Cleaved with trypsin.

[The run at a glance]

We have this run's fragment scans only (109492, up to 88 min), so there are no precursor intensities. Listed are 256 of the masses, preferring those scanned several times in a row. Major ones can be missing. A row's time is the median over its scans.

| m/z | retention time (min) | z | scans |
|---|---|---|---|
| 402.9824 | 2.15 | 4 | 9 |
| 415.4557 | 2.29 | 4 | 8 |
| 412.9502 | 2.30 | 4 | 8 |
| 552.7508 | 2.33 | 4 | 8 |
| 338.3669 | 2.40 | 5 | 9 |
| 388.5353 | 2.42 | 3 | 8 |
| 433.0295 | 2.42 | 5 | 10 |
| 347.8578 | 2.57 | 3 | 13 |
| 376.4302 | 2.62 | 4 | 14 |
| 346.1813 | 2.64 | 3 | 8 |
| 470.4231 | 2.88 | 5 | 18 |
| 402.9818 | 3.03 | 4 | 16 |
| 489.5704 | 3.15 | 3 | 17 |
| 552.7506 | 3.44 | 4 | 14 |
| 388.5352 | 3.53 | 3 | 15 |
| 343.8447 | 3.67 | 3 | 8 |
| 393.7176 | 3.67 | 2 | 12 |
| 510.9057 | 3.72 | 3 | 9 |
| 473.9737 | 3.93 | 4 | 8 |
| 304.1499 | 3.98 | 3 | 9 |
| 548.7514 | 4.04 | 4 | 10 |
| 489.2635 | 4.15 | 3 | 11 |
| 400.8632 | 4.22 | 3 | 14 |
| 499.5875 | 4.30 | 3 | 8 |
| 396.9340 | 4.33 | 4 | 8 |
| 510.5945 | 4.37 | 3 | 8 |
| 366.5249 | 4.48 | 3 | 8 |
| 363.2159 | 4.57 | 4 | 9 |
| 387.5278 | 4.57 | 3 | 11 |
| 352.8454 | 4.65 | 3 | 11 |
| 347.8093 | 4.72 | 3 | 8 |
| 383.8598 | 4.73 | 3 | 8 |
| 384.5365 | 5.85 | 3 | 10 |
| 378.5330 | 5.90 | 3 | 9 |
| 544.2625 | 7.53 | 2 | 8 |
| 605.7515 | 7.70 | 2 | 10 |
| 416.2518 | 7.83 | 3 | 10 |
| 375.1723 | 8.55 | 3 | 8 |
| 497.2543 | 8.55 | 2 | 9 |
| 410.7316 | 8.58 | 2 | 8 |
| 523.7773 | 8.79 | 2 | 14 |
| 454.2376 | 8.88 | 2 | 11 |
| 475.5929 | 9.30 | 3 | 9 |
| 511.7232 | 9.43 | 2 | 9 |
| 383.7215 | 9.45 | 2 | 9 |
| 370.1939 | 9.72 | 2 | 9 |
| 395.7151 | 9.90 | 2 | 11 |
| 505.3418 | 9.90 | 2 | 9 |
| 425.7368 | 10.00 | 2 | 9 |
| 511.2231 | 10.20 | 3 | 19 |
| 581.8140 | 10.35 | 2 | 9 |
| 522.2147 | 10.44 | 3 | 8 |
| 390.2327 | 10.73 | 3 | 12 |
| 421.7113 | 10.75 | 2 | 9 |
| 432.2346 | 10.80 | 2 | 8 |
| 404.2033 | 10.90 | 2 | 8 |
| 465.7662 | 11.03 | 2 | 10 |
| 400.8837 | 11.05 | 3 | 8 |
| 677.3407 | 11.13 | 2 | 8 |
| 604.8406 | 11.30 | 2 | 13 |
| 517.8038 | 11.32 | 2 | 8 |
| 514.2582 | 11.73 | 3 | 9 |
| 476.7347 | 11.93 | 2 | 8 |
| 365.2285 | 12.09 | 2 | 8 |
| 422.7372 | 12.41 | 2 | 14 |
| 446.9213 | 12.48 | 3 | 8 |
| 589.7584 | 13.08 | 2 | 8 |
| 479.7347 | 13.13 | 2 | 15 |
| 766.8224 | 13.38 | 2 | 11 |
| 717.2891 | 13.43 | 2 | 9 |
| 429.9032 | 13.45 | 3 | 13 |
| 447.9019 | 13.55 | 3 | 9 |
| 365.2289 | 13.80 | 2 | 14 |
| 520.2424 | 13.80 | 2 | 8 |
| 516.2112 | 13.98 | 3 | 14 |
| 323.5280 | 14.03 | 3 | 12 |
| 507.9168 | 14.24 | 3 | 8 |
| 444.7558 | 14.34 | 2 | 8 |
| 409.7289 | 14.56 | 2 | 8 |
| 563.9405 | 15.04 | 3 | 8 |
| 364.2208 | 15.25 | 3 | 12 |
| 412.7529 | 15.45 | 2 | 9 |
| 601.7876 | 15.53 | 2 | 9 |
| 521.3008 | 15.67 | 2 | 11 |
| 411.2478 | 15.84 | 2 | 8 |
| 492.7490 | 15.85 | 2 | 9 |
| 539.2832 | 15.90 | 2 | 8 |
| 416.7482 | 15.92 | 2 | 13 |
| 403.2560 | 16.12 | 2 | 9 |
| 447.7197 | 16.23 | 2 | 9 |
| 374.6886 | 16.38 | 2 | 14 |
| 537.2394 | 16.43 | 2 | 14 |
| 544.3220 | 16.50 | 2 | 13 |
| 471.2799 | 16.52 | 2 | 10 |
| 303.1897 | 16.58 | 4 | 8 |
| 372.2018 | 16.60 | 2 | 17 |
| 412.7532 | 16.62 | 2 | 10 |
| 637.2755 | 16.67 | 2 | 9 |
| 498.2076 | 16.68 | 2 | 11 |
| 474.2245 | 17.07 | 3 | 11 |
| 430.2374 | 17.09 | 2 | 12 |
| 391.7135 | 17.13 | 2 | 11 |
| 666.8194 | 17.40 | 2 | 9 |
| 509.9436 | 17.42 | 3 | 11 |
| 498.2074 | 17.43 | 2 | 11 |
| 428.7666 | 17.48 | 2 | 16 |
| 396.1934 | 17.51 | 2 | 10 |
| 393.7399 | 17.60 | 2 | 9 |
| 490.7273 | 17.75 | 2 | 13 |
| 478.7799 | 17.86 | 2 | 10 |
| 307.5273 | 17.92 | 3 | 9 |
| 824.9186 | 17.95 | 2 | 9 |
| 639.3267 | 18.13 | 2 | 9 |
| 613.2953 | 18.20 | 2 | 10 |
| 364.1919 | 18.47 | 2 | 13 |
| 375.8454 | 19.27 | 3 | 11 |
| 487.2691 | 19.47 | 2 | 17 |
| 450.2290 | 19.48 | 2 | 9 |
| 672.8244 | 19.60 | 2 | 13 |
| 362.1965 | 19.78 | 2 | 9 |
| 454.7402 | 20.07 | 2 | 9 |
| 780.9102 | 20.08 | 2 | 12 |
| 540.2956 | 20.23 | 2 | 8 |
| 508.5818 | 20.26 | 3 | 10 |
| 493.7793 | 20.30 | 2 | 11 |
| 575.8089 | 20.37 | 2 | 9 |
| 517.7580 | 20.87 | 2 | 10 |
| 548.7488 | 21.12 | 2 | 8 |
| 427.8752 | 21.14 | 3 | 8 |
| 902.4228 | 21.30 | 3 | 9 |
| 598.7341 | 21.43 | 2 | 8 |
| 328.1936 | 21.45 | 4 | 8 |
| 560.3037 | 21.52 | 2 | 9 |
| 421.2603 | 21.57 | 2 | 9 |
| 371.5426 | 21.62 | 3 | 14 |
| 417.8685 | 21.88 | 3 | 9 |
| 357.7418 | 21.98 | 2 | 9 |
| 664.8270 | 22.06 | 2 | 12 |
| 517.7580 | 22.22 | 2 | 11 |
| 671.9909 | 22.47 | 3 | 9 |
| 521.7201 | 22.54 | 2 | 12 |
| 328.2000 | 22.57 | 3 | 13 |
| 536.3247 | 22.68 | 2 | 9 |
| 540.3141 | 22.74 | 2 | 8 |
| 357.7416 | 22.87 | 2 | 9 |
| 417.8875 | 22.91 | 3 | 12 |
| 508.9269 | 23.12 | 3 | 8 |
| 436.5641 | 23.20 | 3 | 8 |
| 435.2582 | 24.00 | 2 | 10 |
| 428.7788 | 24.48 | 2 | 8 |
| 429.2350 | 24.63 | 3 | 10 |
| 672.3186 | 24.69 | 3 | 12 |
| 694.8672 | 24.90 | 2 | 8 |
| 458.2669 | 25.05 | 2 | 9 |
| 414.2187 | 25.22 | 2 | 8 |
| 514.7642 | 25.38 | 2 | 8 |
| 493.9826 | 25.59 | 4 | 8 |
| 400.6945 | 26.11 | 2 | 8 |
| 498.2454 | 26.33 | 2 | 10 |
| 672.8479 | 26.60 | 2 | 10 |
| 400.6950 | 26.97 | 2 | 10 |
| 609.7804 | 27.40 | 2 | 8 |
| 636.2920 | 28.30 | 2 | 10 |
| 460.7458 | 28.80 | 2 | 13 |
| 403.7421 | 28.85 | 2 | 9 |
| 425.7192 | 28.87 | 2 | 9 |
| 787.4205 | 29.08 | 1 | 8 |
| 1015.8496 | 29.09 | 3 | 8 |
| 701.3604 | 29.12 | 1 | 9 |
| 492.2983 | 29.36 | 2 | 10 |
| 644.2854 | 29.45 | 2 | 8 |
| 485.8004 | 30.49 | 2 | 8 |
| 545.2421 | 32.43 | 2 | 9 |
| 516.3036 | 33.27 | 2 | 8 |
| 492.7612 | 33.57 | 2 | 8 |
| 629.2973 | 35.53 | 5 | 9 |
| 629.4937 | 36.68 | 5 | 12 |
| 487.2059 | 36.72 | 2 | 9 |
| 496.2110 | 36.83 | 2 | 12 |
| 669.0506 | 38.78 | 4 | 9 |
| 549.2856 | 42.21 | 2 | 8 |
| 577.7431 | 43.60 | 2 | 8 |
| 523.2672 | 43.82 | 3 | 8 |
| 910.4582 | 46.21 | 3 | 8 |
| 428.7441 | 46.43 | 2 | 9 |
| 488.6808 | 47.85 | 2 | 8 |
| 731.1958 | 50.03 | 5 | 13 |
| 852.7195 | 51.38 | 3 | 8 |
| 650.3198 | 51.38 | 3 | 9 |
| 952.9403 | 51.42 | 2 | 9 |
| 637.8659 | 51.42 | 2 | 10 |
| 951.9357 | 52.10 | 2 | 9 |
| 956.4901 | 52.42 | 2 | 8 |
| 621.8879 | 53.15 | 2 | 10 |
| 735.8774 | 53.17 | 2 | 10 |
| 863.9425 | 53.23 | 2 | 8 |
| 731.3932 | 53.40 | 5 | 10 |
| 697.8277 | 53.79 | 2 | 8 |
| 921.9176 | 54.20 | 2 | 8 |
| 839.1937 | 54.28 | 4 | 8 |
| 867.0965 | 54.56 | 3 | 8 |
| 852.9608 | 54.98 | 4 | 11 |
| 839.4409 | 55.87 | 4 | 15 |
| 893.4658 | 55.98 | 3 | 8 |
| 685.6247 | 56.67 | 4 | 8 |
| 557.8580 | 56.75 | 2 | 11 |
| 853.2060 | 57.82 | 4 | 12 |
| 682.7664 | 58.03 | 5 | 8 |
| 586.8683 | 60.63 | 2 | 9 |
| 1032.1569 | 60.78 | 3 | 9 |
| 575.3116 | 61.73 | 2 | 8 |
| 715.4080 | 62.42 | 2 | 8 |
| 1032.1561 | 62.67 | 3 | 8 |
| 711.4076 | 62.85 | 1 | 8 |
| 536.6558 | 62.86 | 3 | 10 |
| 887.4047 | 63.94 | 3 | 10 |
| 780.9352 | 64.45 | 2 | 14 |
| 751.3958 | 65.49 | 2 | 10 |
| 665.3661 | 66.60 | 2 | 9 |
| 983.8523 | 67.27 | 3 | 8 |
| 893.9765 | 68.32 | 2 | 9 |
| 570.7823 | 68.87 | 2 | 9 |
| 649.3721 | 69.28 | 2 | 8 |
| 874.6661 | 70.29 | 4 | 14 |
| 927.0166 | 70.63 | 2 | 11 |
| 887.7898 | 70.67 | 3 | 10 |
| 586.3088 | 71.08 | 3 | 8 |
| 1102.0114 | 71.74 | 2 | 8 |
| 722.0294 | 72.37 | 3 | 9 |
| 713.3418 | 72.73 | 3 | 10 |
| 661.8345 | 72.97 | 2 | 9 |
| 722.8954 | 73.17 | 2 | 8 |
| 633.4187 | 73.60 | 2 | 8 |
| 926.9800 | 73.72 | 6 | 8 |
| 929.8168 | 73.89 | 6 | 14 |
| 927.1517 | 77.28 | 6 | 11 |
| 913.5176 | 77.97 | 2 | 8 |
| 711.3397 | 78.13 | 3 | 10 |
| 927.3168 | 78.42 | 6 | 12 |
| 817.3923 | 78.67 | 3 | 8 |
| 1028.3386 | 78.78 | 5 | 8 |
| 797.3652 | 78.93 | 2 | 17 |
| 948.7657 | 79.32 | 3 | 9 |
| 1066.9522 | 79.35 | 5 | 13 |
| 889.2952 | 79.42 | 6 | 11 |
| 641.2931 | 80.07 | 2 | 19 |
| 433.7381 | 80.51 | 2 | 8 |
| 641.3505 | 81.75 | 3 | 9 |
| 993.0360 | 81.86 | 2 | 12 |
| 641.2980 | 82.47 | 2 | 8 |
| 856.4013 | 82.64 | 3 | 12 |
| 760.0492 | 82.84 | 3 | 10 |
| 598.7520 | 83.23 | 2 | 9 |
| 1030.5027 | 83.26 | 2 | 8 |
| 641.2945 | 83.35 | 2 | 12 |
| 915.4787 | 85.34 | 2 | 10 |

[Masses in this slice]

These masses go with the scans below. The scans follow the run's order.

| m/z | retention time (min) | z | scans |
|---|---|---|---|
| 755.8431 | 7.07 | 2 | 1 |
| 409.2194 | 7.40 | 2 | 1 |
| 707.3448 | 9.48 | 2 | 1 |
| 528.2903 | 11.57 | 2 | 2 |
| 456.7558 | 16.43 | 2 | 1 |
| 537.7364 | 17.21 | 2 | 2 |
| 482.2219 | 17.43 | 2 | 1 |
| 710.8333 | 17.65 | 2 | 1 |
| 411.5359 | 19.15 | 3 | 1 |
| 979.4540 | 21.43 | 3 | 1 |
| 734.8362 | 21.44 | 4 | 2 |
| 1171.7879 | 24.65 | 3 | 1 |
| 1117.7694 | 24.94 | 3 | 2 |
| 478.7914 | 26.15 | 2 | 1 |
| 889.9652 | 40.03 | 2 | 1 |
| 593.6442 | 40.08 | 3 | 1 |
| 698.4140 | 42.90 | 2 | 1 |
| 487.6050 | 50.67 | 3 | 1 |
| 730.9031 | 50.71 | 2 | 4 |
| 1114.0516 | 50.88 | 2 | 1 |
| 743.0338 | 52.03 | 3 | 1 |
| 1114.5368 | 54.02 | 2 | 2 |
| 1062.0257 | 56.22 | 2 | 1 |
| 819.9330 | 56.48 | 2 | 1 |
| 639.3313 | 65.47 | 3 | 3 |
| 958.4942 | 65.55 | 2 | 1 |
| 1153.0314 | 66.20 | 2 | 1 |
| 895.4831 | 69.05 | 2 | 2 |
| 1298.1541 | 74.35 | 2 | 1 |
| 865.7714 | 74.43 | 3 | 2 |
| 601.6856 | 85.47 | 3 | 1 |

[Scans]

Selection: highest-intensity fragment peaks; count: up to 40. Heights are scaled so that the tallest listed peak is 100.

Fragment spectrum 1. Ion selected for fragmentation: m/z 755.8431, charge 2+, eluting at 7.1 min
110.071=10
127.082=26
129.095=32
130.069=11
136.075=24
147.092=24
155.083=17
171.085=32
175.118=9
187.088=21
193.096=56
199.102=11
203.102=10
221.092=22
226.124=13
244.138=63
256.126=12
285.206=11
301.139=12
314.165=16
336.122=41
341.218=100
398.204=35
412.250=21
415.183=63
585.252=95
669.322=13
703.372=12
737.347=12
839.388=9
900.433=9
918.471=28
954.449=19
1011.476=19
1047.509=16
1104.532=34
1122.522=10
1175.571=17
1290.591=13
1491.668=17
Fragment ions:
- 341.218: y3
- 412.250: y4
- 703.372: y6
- 918.471: y8
- 1047.509: y9
- 1104.532: y10
- 1175.571: y11
- 1290.591: y12
- 221.092: b2
- 336.122: b3
- 193.096: a2
- 136.075: imm(Y)
Best candidate: GYDAGENTYQAPPK [99%]

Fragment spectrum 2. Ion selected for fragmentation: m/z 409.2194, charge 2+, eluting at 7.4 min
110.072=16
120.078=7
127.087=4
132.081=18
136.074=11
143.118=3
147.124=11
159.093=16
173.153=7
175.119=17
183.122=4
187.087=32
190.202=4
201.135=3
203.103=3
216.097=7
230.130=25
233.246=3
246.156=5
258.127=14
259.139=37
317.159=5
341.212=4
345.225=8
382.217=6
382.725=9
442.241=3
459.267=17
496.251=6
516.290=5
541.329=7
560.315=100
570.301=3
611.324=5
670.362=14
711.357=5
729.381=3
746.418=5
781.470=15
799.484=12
Fragment ions:
- 175.119: y1
- 246.156: y2
- 345.225: y3
- 459.267: y4
- 560.315: y5
- 258.127: b2
- 442.241: y4-NH3
- 230.130: a2
- 216.097: int(TN)
- 159.093: imm(W)
Best candidate: AWTNVAR [99%]

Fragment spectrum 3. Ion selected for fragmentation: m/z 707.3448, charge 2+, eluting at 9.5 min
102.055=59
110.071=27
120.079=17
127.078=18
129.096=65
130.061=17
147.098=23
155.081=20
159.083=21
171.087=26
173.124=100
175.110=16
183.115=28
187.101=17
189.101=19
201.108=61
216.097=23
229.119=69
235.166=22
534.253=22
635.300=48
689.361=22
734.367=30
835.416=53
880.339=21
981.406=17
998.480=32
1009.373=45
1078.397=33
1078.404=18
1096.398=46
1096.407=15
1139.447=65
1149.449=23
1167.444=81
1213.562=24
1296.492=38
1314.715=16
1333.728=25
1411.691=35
Fragment ions:
- 534.253: y5
- 635.300: y6
- 734.367: y7
- 835.416: y8
- 998.480: y9
- 1213.562: y11
- 183.115: b2-H2O
- 102.055: imm(E)
Best candidate: SITNYTVTSENGK [99%]

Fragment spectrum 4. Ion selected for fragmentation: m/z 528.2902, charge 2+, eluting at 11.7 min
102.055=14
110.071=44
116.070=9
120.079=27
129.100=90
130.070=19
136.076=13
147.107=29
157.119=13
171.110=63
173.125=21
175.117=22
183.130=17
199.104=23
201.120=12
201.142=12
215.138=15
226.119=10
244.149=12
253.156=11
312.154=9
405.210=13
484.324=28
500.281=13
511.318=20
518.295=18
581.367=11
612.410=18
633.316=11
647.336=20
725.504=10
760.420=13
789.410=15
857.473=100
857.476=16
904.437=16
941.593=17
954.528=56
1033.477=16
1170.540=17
Fragment ions:
- 405.210: y4
- 518.295: y5
- 647.336: y6
- 760.420: y7
- 857.473: y8
- 954.528: y9
- 199.104: b2
- 500.281: y5-H2O
- 171.110: a2
- 102.055: imm(E)
Best candidate: TPPIEISGNK [99%]

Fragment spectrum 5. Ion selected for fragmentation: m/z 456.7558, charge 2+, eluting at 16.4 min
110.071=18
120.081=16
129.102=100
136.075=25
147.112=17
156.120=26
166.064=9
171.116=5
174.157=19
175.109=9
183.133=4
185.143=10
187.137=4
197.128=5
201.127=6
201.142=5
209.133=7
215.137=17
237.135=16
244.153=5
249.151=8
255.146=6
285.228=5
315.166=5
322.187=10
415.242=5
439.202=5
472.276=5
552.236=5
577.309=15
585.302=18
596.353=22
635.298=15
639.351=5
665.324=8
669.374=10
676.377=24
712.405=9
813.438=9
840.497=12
Fragment ions:
- 322.187: y2
- 577.309: y5
- 676.377: y6
- 813.438: y7
- 237.135: b2
- 110.071: imm(H)
- 120.081: imm(F)
Best candidate: VHVSPAFR [98%]

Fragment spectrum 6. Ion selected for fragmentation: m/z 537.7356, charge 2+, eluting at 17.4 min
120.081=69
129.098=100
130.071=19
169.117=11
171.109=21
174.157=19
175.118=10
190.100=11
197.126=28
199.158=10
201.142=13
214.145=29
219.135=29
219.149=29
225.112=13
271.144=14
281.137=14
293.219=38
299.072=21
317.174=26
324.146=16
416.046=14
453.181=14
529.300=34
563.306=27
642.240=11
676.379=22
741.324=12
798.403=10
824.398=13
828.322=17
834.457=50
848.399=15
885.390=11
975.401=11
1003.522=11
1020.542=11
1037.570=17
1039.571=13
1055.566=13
Fragment ions:
- 642.240: y6
- 828.322: y7
- 975.401: y8
- 885.390: b7
- 219.149: a2
- 120.081: imm(F)
Best candidate: VFWHEGENG [85%]

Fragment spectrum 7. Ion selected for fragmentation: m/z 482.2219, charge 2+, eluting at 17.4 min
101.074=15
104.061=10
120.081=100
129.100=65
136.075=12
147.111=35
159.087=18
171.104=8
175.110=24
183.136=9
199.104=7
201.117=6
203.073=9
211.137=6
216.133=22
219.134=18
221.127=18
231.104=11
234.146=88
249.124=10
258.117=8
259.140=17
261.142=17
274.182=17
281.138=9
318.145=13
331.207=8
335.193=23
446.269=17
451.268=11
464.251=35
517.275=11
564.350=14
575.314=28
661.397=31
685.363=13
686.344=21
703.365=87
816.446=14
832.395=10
Fragment ions:
- 517.275: y4
- 259.140: y4++
- 832.395: y6
Best candidate: MEWQDVR [85%]

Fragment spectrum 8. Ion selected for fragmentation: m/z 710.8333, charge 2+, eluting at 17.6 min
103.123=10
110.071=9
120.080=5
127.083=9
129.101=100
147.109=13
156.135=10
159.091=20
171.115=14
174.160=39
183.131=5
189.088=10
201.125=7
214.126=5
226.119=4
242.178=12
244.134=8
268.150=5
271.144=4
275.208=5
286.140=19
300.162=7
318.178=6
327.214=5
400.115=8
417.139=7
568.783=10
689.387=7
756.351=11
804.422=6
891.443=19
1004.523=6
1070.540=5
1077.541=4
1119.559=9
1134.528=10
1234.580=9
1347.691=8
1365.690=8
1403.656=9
Fragment ions:
- 275.208: y2
- 689.387: y6
- 804.422: y7
- 891.443: y8
- 1004.523: y9
- 1119.559: y10
- 1234.580: y11
- 417.139: b3
- 129.101: y1-H2O
- 159.091: imm(W)
Best candidate: WDDISDAVEDKK [99%]

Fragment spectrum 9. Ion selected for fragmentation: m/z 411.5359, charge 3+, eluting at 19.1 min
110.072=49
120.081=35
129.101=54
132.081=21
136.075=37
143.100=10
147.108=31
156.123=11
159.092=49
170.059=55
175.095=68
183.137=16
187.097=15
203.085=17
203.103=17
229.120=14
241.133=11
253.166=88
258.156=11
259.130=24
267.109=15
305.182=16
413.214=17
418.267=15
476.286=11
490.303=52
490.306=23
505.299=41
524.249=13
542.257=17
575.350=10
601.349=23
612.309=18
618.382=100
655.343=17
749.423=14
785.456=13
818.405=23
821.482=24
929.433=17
Fragment ions:
- 413.214: y3
- 542.257: y4
- 655.343: y5
- 818.405: y6
- 129.101: y1-H2O
- 259.130: y2-NH3
- 524.249: y4-H2O
- 929.433: y7-H2O
- 258.156: a2
- 110.072: imm(H)
- 136.075: imm(Y)
- 159.092: imm(W)
Best candidate: WVEYLEHEK [99%]

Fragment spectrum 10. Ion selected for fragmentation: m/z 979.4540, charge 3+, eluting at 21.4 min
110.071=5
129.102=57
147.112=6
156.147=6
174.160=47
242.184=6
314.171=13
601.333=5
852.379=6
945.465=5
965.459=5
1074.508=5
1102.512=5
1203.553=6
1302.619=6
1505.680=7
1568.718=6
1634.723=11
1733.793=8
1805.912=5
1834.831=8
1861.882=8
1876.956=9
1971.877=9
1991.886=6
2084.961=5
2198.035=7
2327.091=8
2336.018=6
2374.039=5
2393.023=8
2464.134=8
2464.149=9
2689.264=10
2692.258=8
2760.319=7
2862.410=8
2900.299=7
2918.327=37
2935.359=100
Fragment ions:
- 147.112: y1
- 601.333: y7
- 945.465: y10
- 1074.508: y11
- 1203.553: y12
- 1302.619: y13
- 1568.718: y15
- 1834.831: y17
- 1971.877: y18
- 2084.961: y19
- 2198.035: y20
- 2327.091: y21
- 2464.149: y22
- 2692.258: y24
- 852.379: b7
- 965.459: b8
- 1102.512: b9
- 1505.680: b12
- 1634.723: b13
- 1733.793: b14
- 1991.886: b16
- 2336.018: b19
- 2393.023: b20
- 129.102: y1-H2O
- 110.071: imm(H)
Best candidate: EDVEHELLHHEHEVEESEQGPAGATK [90%]

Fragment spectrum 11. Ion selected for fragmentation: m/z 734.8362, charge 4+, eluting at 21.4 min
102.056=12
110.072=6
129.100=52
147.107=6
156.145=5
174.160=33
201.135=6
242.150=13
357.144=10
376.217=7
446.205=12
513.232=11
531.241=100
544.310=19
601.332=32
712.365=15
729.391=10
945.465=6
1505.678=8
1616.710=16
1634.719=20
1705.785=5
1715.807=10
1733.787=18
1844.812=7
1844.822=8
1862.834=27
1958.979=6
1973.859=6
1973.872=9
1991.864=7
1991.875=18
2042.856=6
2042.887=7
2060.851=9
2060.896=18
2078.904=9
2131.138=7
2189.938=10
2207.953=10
The same neutral mass as scan 10, in a different charge state and at about the same time. Shared peaks include that scan's b12, b13, b14, b16, y7 and y10.
Fragment ions:
- 376.217: y4
- 544.310: y6
- 601.332: y7
- 729.391: y8
- 945.465: y10
- 1505.678: b12
- 1634.719: b13
- 1733.787: b14
- 1862.834: b15
- 1991.875: b16
- 2078.904: b17
- 2207.953: b18
- 712.365: y8-NH3
- 1616.710: b13-H2O
- 1844.822: b15-H2O
- 1973.859: b16-H2O
- 2060.896: b17-H2O
- 2189.938: b18-H2O
- 102.056: a1
- 1705.785: a14
- 110.072: imm(H)
Best candidate: EDVEHELLHHEHEVEESEQGPAGATK [90%]

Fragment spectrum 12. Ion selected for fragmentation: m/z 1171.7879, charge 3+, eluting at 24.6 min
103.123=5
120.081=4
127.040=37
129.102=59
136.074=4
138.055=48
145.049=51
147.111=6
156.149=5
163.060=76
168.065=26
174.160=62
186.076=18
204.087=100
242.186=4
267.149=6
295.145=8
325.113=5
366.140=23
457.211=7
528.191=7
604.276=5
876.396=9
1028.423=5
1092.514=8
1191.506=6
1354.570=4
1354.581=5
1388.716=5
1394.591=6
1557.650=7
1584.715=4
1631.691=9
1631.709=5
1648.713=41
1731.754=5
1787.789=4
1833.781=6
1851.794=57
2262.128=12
Fragment ions:
- 147.111: y1
- 457.211: y3
- 604.276: y4
- 876.396: y7
- 1191.506: y10
- 1354.570: y11
- 295.145: b2
- 129.102: y1-H2O
- 1028.423: b9-NH3
- 267.149: a2
- 138.055: ox HexNAc fragment
- 168.065: ox HexNAc-2H2O
- 186.076: ox HexNAc-H2O
- 204.087: ox HexNAc
- 366.140: ox HexHexNAc
- 528.191: ox Hex2HexNAc
- 1648.713: Y0
- 1851.794: Y1
- 120.081: imm(F)
- 136.074: imm(Y)
Best candidate: FFYSNN[+1864.6342]GSQFYM[+15.9949]K [90%]

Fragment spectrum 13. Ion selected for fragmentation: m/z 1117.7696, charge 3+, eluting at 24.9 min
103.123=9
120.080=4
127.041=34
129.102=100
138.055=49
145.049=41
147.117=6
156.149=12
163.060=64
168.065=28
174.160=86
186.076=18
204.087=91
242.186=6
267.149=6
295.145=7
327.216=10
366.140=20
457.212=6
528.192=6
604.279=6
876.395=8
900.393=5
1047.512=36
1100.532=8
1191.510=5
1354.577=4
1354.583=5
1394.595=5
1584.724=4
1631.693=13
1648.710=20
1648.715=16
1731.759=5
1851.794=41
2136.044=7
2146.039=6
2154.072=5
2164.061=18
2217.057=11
Fragment ions:
- 457.212: y3
- 604.279: y4
- 876.395: y7
- 1191.510: y10
- 1354.577: y11
- 295.145: b2
- 129.102: y1-H2O
- 267.149: a2
- 138.055: ox HexNAc fragment
- 168.065: ox HexNAc-2H2O
- 186.076: ox HexNAc-H2O
- 204.087: ox HexNAc
- 366.140: ox HexHexNAc
- 528.192: ox Hex2HexNAc
- 1648.710: Y0
- 1851.794: Y1
- 120.080: imm(F)
Best candidate: FFYSNN[+1702.5813]GSQFYM[+15.9949]K [90%]

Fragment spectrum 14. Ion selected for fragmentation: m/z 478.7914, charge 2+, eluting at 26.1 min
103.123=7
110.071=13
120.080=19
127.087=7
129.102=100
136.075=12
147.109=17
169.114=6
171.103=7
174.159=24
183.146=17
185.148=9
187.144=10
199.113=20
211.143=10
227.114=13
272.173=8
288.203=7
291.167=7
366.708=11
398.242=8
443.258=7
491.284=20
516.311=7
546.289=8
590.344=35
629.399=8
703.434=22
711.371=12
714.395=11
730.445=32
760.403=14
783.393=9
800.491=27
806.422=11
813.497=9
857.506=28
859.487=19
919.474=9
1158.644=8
Fragment ions:
- 291.167: y3
- 491.284: y5
- 590.344: y6
- 703.434: y7
- 800.491: y8
- 857.506: y9
- 129.102: a2
Best candidate: VGPLVSISGK [99%]

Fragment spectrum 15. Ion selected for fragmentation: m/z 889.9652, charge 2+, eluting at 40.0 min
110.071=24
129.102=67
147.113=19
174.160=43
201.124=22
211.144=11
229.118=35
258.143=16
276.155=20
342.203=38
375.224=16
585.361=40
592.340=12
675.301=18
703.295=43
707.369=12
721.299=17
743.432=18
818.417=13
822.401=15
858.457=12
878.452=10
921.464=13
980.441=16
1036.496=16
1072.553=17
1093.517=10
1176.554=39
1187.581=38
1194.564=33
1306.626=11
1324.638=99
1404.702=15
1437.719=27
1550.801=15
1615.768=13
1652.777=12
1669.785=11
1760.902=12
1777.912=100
Fragment ions:
- 147.113: y1
- 276.155: y2
- 375.224: y3
- 585.361: y5
- 743.432: y7
- 858.457: y8
- 1072.553: y10
- 1187.581: y11
- 1324.638: y12
- 1437.719: y13
- 1550.801: y14
- 229.118: b2
- 342.203: b3
- 592.340: b5
- 707.369: b6
- 822.401: b7
- 921.464: b8
- 1036.496: b9
- 1093.517: b10
- 1194.564: b11
- 1404.702: b13
- 129.102: y1-H2O
- 258.143: y2-H2O
- 1306.626: y12-H2O
- 1176.554: b11-H2O
- 201.124: a2
- 211.144: int(PL)
- 110.071: imm(H)
Best candidate: DILLHDDVDGTPLVEK [99%]

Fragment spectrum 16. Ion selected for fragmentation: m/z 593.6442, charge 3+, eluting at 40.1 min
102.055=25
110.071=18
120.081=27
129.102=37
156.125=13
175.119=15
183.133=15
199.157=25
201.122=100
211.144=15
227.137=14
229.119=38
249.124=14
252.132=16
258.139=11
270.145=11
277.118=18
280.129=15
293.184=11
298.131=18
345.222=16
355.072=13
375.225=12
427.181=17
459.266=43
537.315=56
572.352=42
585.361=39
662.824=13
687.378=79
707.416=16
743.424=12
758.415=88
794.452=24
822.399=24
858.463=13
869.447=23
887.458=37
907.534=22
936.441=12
The same neutral mass as scan 15, in a different charge state and at about the same time. Recurring here: scan 15's b2, b7, y3, y5, y7 and y8.
Fragment ions:
- 375.225: y3
- 585.361: y5
- 293.184: y5++
- 743.424: y7
- 858.463: y8
- 662.824: y12++
- 229.119: b2
- 822.399: b7
- 129.102: y1-H2O
- 201.122: a2
- 102.055: imm(E)
- 110.071: imm(H)
Best candidate: DILLHDDVDGTPLVEK [90%]

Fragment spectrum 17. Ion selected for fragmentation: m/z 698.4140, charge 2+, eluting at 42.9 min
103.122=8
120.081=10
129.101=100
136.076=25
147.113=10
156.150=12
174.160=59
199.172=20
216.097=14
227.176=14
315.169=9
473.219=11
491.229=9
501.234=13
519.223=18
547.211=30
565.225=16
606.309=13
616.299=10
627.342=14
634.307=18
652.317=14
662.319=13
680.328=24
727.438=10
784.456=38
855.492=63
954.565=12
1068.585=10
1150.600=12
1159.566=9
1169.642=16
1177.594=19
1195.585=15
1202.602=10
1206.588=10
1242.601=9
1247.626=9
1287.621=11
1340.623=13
Fragment ions:
- 147.113: y1
- 727.438: y6
- 784.456: y7
- 855.492: y8
- 954.565: y9
- 1068.585: y10
- 1169.642: y11
- 227.176: b2
- 129.101: y1-H2O
- 315.169: int(TNV)
Best candidate: LLTNVAGPEQILK [99%]

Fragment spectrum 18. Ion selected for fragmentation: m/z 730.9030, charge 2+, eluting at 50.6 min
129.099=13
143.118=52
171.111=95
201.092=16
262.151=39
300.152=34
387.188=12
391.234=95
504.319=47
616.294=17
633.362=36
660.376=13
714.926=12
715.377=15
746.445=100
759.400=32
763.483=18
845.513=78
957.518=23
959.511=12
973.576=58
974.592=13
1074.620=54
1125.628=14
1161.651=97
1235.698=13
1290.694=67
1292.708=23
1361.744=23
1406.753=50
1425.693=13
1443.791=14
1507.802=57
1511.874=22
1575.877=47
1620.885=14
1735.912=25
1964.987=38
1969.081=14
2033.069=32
Fragment ions:
- 391.234: y3
- 504.319: y4
- 633.362: y5
- 746.445: y6
- 845.513: y7
- 973.576: y8
- 1074.620: y9
- 1161.651: y10
- 1290.694: y11
- 171.111: b2
- 300.152: b3
- 387.188: b4
- 616.294: b6
- 143.118: a2
Best candidate: VAESTQVLELPFK [99%]

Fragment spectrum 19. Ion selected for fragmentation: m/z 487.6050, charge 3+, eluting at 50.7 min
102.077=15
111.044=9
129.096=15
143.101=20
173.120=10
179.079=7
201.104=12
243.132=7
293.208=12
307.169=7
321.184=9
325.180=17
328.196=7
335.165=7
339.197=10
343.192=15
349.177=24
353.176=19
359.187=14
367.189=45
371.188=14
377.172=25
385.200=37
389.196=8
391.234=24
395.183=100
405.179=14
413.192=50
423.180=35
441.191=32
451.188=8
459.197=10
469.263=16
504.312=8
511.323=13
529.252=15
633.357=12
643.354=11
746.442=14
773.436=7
Same neutral mass as scan 18, in a different charge state and at about the same time. The peaks in common include that scan's y3, y4, y5 and y6.
Fragment ions:
- 391.234: y3
- 504.312: y4
- 633.357: y5
- 746.442: y6
Best candidate: VAESTQVLELPFK [90%]

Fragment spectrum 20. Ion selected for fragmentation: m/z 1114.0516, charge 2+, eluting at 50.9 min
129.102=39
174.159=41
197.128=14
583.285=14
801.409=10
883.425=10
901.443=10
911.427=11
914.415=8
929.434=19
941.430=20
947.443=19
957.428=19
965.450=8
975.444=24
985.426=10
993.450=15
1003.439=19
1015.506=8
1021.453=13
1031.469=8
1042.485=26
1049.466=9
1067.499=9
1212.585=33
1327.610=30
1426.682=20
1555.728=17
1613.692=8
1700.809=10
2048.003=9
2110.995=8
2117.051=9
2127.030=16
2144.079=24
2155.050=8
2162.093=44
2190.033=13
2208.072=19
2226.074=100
Fragment ions:
- 583.285: y5
- 941.430: y9
- 1042.485: y10
- 1212.585: y12
- 1327.610: y13
- 1426.682: y14
- 1555.728: y15
- 197.128: b2
- 801.409: b7
- 1015.506: b9
- 2110.995: y20-NH3
Best candidate: VPITNFEVDGLTGSVDSSAYR [90%]

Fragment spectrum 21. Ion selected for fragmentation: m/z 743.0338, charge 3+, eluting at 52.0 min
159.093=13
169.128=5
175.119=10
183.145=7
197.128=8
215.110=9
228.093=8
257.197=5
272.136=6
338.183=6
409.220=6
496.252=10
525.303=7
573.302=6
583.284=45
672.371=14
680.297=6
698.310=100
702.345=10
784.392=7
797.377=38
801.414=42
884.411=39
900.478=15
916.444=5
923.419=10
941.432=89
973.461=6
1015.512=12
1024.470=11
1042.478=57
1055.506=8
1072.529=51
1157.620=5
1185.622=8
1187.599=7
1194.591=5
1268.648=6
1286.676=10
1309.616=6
Same neutral mass as scan 20, in a different charge state. The peaks in common include that scan's b2, b7, b9, y5, y9 and y10.
Fragment ions:
- 175.119: y1
- 338.183: y2
- 409.220: y3
- 496.252: y4
- 583.284: y5
- 698.310: y6
- 797.377: y7
- 884.411: y8
- 941.432: y9
- 1042.478: y10
- 197.128: b2
- 525.303: b5
- 672.371: b6
- 801.414: b7
- 900.478: b8
- 1015.512: b9
- 1072.529: b10
- 1185.622: b11
- 680.297: y6-H2O
- 923.419: y9-H2O
- 1024.470: y10-H2O
- 784.392: b7-NH3
- 1055.506: b10-NH3
- 1268.648: b12-H2O
- 1157.620: a11
- 573.302: int(PITNF)
- 702.345: int(PITNFE)
Best candidate: VPITNFEVDGLTGSVDSSAYR [99%]

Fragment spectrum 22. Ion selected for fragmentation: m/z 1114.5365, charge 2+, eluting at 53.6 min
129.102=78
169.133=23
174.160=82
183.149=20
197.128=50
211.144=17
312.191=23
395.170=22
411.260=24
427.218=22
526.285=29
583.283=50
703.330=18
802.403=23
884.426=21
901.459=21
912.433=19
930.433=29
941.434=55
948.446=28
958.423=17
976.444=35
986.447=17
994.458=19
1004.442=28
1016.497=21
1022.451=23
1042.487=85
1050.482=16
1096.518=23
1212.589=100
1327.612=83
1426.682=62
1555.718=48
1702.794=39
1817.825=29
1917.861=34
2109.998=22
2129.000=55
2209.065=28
Against scan 20, this peptide measures about 0.97 Da heavier. The peaks in common include that scan's b2, y5, y9, y10, y12, y13, y14 and y15. Moved by the same mass: scan 20's b9 to 1016.497.
Fragment ions:
- 583.283: y5
- 884.426: y8
- 941.434: y9
- 1042.487: y10
- 1212.589: y12
- 1327.612: y13
- 1426.682: y14
- 1555.718: y15
- 1702.794: y16
- 1817.825: y17
- 2129.000: y20
- 197.128: b2
- 411.260: b4
- 526.285: b5
- 802.403: b7
- 901.459: b8
- 1016.497: b9
- 169.133: a2
- 183.149: int(PI-CO)
- 211.144: int(PI)
- 312.191: int(PIT)
- 427.218: int(PITN[+0.9840])
- 703.330: int(PITN[+0.9840]FE)
Best candidate: VPITN[+0.9840]FEVDGLTGSVDSSAYR [99%]

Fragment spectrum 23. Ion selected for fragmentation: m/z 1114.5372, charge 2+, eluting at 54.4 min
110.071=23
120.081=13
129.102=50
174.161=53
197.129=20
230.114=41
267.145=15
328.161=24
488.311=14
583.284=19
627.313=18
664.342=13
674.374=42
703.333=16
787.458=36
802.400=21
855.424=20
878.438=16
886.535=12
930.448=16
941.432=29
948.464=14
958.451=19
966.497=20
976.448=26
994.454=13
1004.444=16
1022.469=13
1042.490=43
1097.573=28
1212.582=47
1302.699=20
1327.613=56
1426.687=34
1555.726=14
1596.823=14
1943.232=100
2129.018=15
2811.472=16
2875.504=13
Same precursor as scan 22. Shared peaks include that scan's y5, y9, y10, y12, y13, y14, y15 and y20.
Fragment ions:
- 583.284: y5
- 941.432: y9
- 1042.490: y10
- 1212.582: y12
- 1327.613: y13
- 1426.687: y14
- 1555.726: y15
- 2129.018: y20
- 197.129: b2
- 802.400: b7
- 703.333: int(PITN[+0.9840]FE)
- 120.081: imm(F)
Best candidate: VPITN[+0.9840]FEVDGLTGSVDSSAYR [85%]

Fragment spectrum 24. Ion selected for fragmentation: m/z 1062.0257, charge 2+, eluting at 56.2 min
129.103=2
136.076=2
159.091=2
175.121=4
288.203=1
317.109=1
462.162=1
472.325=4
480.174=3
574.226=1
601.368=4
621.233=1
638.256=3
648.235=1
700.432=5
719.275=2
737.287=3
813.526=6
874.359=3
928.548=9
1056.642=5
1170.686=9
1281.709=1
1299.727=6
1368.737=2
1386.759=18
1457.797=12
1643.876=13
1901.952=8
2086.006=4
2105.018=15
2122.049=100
Fragment ions:
- 175.121: y1
- 288.203: y2
- 472.325: y4
- 601.368: y5
- 700.432: y6
- 813.526: y7
- 928.548: y8
- 1056.642: y9
- 1170.686: y10
- 1299.727: y11
- 1386.759: y12
- 1457.797: y13
- 1643.876: y14
- 480.174: b5
- 737.287: b7
- 1281.709: y11-H2O
- 1368.737: y12-H2O
- 462.162: b5-H2O
- 648.235: b6-H2O
- 719.275: b7-H2O
- 317.109: int(GSGD)
- 136.076: imm(Y)
- 159.091: imm(W)
Best candidate: YGSGDWASENKDIVEALIR [99%]

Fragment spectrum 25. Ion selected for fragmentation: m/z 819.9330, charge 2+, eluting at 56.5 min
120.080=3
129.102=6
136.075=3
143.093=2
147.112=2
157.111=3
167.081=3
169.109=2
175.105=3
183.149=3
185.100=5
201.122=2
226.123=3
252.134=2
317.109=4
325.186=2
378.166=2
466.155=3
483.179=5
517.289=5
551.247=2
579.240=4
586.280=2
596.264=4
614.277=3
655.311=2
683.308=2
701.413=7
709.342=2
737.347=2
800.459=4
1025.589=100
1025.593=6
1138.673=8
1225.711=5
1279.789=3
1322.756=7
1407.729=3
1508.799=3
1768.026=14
Fragment ions:
- 517.289: y4
- 701.413: y6
- 1025.589: y9
- 1138.673: y10
- 1225.711: y11
- 1322.756: y12
- 317.109: b3
- 614.277: b6
- 483.179: b5-H2O
- 596.264: b6-H2O
- 586.280: a6
- 201.122: int(SL)
- 325.186: int(PQV)
Best candidate: SDNPSLPQVAIGWVR [90%]

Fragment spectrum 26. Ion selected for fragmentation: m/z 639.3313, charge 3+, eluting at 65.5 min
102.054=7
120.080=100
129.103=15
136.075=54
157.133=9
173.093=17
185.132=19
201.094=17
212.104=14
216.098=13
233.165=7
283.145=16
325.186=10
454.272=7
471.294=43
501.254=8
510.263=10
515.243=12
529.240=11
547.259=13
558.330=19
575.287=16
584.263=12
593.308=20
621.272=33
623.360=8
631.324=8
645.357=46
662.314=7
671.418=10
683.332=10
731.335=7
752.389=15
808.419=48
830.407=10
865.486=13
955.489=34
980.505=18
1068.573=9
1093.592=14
Fragment ions:
- 471.294: y4
- 558.330: y5
- 645.357: y6
- 808.419: y7
- 955.489: y8
- 1068.573: y9
- 515.243: b5
- 662.314: b6
- 129.103: y1-H2O
- 731.335: b7-H2O
- 830.407: b8-H2O
- 173.093: a2
- 212.104: int(PN)
- 216.098: int(SQ)
- 325.186: int(PNL)
- 102.054: imm(E)
- 120.080: imm(F)
- 136.075: imm(Y)
Best candidate: AESQVFSVLFYSSPNLK [99%]

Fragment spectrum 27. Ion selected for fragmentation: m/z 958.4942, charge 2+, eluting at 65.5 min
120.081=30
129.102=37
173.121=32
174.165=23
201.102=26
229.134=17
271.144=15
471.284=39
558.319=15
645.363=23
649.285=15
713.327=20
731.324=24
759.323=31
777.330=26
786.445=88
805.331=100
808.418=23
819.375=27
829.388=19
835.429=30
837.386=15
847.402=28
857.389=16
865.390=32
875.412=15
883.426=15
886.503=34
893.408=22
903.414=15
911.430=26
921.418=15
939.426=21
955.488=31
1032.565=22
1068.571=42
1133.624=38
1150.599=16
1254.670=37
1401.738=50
Same neutral mass as scan 26, in a different charge state and at about the same time. Recurring here: scan 26's y5, y6, y7, y8 and y9.
Fragment ions:
- 558.319: y5
- 645.363: y6
- 808.418: y7
- 955.488: y8
- 1068.571: y9
- 1254.670: y11
- 1401.738: y12
- 129.102: y1-H2O
- 1150.599: y10-NH3
- 120.081: imm(F)
Best candidate: AESQVFSVLFYSSPNLK [99%]

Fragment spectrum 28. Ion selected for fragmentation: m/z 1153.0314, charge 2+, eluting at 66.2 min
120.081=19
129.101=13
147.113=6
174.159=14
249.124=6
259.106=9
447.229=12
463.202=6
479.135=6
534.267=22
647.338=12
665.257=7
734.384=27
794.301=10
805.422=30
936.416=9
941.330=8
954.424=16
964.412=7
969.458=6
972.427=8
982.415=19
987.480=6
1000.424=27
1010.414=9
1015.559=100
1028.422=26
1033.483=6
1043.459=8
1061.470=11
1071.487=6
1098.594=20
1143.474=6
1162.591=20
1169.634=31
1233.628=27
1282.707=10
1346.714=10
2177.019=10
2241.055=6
Fragment ions:
- 147.113: y1
- 447.229: y4
- 534.267: y5
- 734.384: y7
- 805.422: y8
- 1015.559: y10
- 1162.591: y11
- 1233.628: y12
- 1346.714: y13
- 1143.474: b10
- 129.101: y1-H2O
- 1098.594: y11-CH4SO
- 1169.634: y12-CH4SO
- 1282.707: y13-CH4SO
- 259.106: b2-H2O
- 463.202: b4-H2O
- 665.257: b6-H2O
- 794.301: b7-H2O
- 941.330: b8-H2O
- 249.124: a2
- 120.081: imm(F)
Best candidate: EFGFSDEM[+15.9949]IAM[+15.9949]PIASLSGGWK [90%]

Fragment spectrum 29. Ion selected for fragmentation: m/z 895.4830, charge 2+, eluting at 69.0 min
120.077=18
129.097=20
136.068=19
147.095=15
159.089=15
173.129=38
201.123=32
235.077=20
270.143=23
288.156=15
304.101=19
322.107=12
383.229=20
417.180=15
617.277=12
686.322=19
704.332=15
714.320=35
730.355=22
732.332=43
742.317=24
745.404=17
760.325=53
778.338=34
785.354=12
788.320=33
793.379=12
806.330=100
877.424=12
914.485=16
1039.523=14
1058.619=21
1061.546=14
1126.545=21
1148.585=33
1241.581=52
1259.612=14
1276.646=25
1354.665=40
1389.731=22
Fragment ions:
- 617.277: y5
- 730.355: y6
- 914.485: y8
- 1061.546: y9
- 1148.585: y10
- 1276.646: y11
- 1389.731: y12
- 201.123: b2
- 288.156: b3
- 1259.612: y11-NH3
- 270.143: b3-H2O
- 383.229: b4-H2O
- 173.129: a2
Best candidate: TVSIIQSFAILDEPEK [99%]

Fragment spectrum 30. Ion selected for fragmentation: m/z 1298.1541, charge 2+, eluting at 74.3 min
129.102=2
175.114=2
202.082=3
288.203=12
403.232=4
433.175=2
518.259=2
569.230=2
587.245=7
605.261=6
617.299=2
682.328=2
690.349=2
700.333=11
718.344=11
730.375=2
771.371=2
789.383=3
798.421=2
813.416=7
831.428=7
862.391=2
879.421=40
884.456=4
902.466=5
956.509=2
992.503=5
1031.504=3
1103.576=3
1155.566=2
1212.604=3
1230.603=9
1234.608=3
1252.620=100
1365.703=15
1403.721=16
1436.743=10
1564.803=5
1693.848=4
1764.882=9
Fragment ions:
- 288.203: y2
- 403.232: y3
- 518.259: y4
- 879.421: y7
- 992.503: y8
- 1155.566: y9
- 1252.620: y10
- 1365.703: y11
- 1436.743: y12
- 1564.803: y13
- 1693.848: y14
- 1764.882: y15
- 433.175: b4
- 605.261: b6
- 718.344: b7
- 831.428: b8
- 902.466: b9
- 1031.504: b10
- 1230.603: b12
- 862.391: y7-NH3
- 1234.608: y10-H2O
- 587.245: b6-H2O
- 700.333: b7-H2O
- 813.416: b8-H2O
- 884.456: b9-H2O
- 1212.604: b12-H2O
- 690.349: a7
Best candidate: TMAETALIAEQAIPYIPTYDDLR [99%]

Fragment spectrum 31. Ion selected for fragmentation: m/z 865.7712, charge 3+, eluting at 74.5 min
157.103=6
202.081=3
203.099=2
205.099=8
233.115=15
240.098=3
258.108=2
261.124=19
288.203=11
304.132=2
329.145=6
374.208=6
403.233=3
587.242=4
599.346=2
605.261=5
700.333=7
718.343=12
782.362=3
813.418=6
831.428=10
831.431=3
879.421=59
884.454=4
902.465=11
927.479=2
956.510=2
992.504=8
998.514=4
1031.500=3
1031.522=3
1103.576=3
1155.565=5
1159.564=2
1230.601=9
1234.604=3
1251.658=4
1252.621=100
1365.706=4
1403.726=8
The same neutral mass as scan 30, at another charge and at about the same time. Shared peaks include scan 30's b12, y2, y3, y7, y8, y9, y10 and y11.
Fragment ions:
- 288.203: y2
- 403.233: y3
- 782.362: y6
- 879.421: y7
- 992.504: y8
- 1155.565: y9
- 1252.621: y10
- 1365.706: y11
- 304.132: b3
- 605.261: b6
- 718.343: b7
- 831.428: b8
- 902.465: b9
- 1031.500: b10
- 1159.564: b11
- 1230.601: b12
- 1234.604: y10-H2O
- 700.333: b7-H2O
- 813.418: b8-H2O
- 884.454: b9-H2O
- 205.099: a2
- 240.098: int(EQ-H2O)
- 258.108: int(EQ)
- 261.124: int(PY)
- 329.145: int(AEQ)
- 374.208: int(IPY)
Best candidate: TMAETALIAEQAIPYIPTYDDLR [99%]

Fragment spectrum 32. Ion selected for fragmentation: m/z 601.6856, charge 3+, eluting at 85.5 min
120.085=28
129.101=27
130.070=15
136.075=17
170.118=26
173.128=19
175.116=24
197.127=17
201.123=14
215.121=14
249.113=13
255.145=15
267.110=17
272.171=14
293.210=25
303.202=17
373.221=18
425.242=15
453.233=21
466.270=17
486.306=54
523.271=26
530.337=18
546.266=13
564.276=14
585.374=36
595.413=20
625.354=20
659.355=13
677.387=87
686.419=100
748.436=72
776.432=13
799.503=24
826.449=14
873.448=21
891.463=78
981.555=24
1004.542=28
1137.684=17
Fragment ions:
- 175.116: y1
- 272.171: y2
- 373.221: y3
- 486.306: y4
- 585.374: y5
- 686.419: y6
- 799.503: y7
- 267.110: b2
- 564.276: b5
- 776.432: b7
- 891.463: b8
- 1004.542: b9
- 255.145: y2-NH3
- 546.266: b5-H2O
- 659.355: b6-H2O
- 873.448: b8-H2O
- 748.436: a7
- 173.128: int(SL-CO)
- 201.123: int(SL)
- 625.354: int(PSLLVD)
Best candidate: EHPSLLVDLLTVLTPR [99%]

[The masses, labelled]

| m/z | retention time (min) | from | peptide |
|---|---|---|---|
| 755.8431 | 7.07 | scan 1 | GYDAGENTYQAPPK |
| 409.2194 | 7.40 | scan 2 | AWTNVAR |
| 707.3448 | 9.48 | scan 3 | SITNYTVTSENGK |
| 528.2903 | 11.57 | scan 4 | TPPIEISGNK |
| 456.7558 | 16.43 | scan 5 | VHVSPAFR |
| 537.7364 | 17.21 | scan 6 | VFWHEGENG |
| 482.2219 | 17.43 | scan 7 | MEWQDVR |
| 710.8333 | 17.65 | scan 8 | WDDISDAVEDKK |
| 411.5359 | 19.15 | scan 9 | WVEYLEHEK |
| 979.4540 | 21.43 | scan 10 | EDVEHELLHHEHEVEESEQGPAGATK |
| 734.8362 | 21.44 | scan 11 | EDVEHELLHHEHEVEESEQGPAGATK |
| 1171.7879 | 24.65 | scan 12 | FFYSNN[+1864.6342]GSQFYM[+15.9949]K |
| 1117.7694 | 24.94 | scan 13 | FFYSNN[+1702.5813]GSQFYM[+15.9949]K |
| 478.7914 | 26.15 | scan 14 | VGPLVSISGK |
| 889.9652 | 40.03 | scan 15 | DILLHDDVDGTPLVEK |
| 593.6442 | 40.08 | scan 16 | DILLHDDVDGTPLVEK |
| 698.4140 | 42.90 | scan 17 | LLTNVAGPEQILK |
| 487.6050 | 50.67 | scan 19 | VAESTQVLELPFK |
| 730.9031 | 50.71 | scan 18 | VAESTQVLELPFK |
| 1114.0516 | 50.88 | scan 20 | VPITNFEVDGLTGSVDSSAYR |
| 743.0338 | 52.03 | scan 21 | VPITNFEVDGLTGSVDSSAYR |
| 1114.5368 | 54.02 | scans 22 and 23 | VPITN[+0.9840]FEVDGLTGSVDSSAYR |
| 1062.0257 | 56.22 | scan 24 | YGSGDWASENKDIVEALIR |
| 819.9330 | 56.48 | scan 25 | SDNPSLPQVAIGWVR |
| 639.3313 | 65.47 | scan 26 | AESQVFSVLFYSSPNLK |
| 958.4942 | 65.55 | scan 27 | AESQVFSVLFYSSPNLK |
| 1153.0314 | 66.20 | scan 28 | EFGFSDEM[+15.9949]IAM[+15.9949]PIASLSGGWK |
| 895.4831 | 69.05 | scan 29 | TVSIIQSFAILDEPEK |
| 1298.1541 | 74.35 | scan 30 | TMAETALIAEQAIPYIPTYDDLR |
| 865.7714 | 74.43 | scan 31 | TMAETALIAEQAIPYIPTYDDLR |
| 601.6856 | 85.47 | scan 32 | EHPSLLVDLLTVLTPR |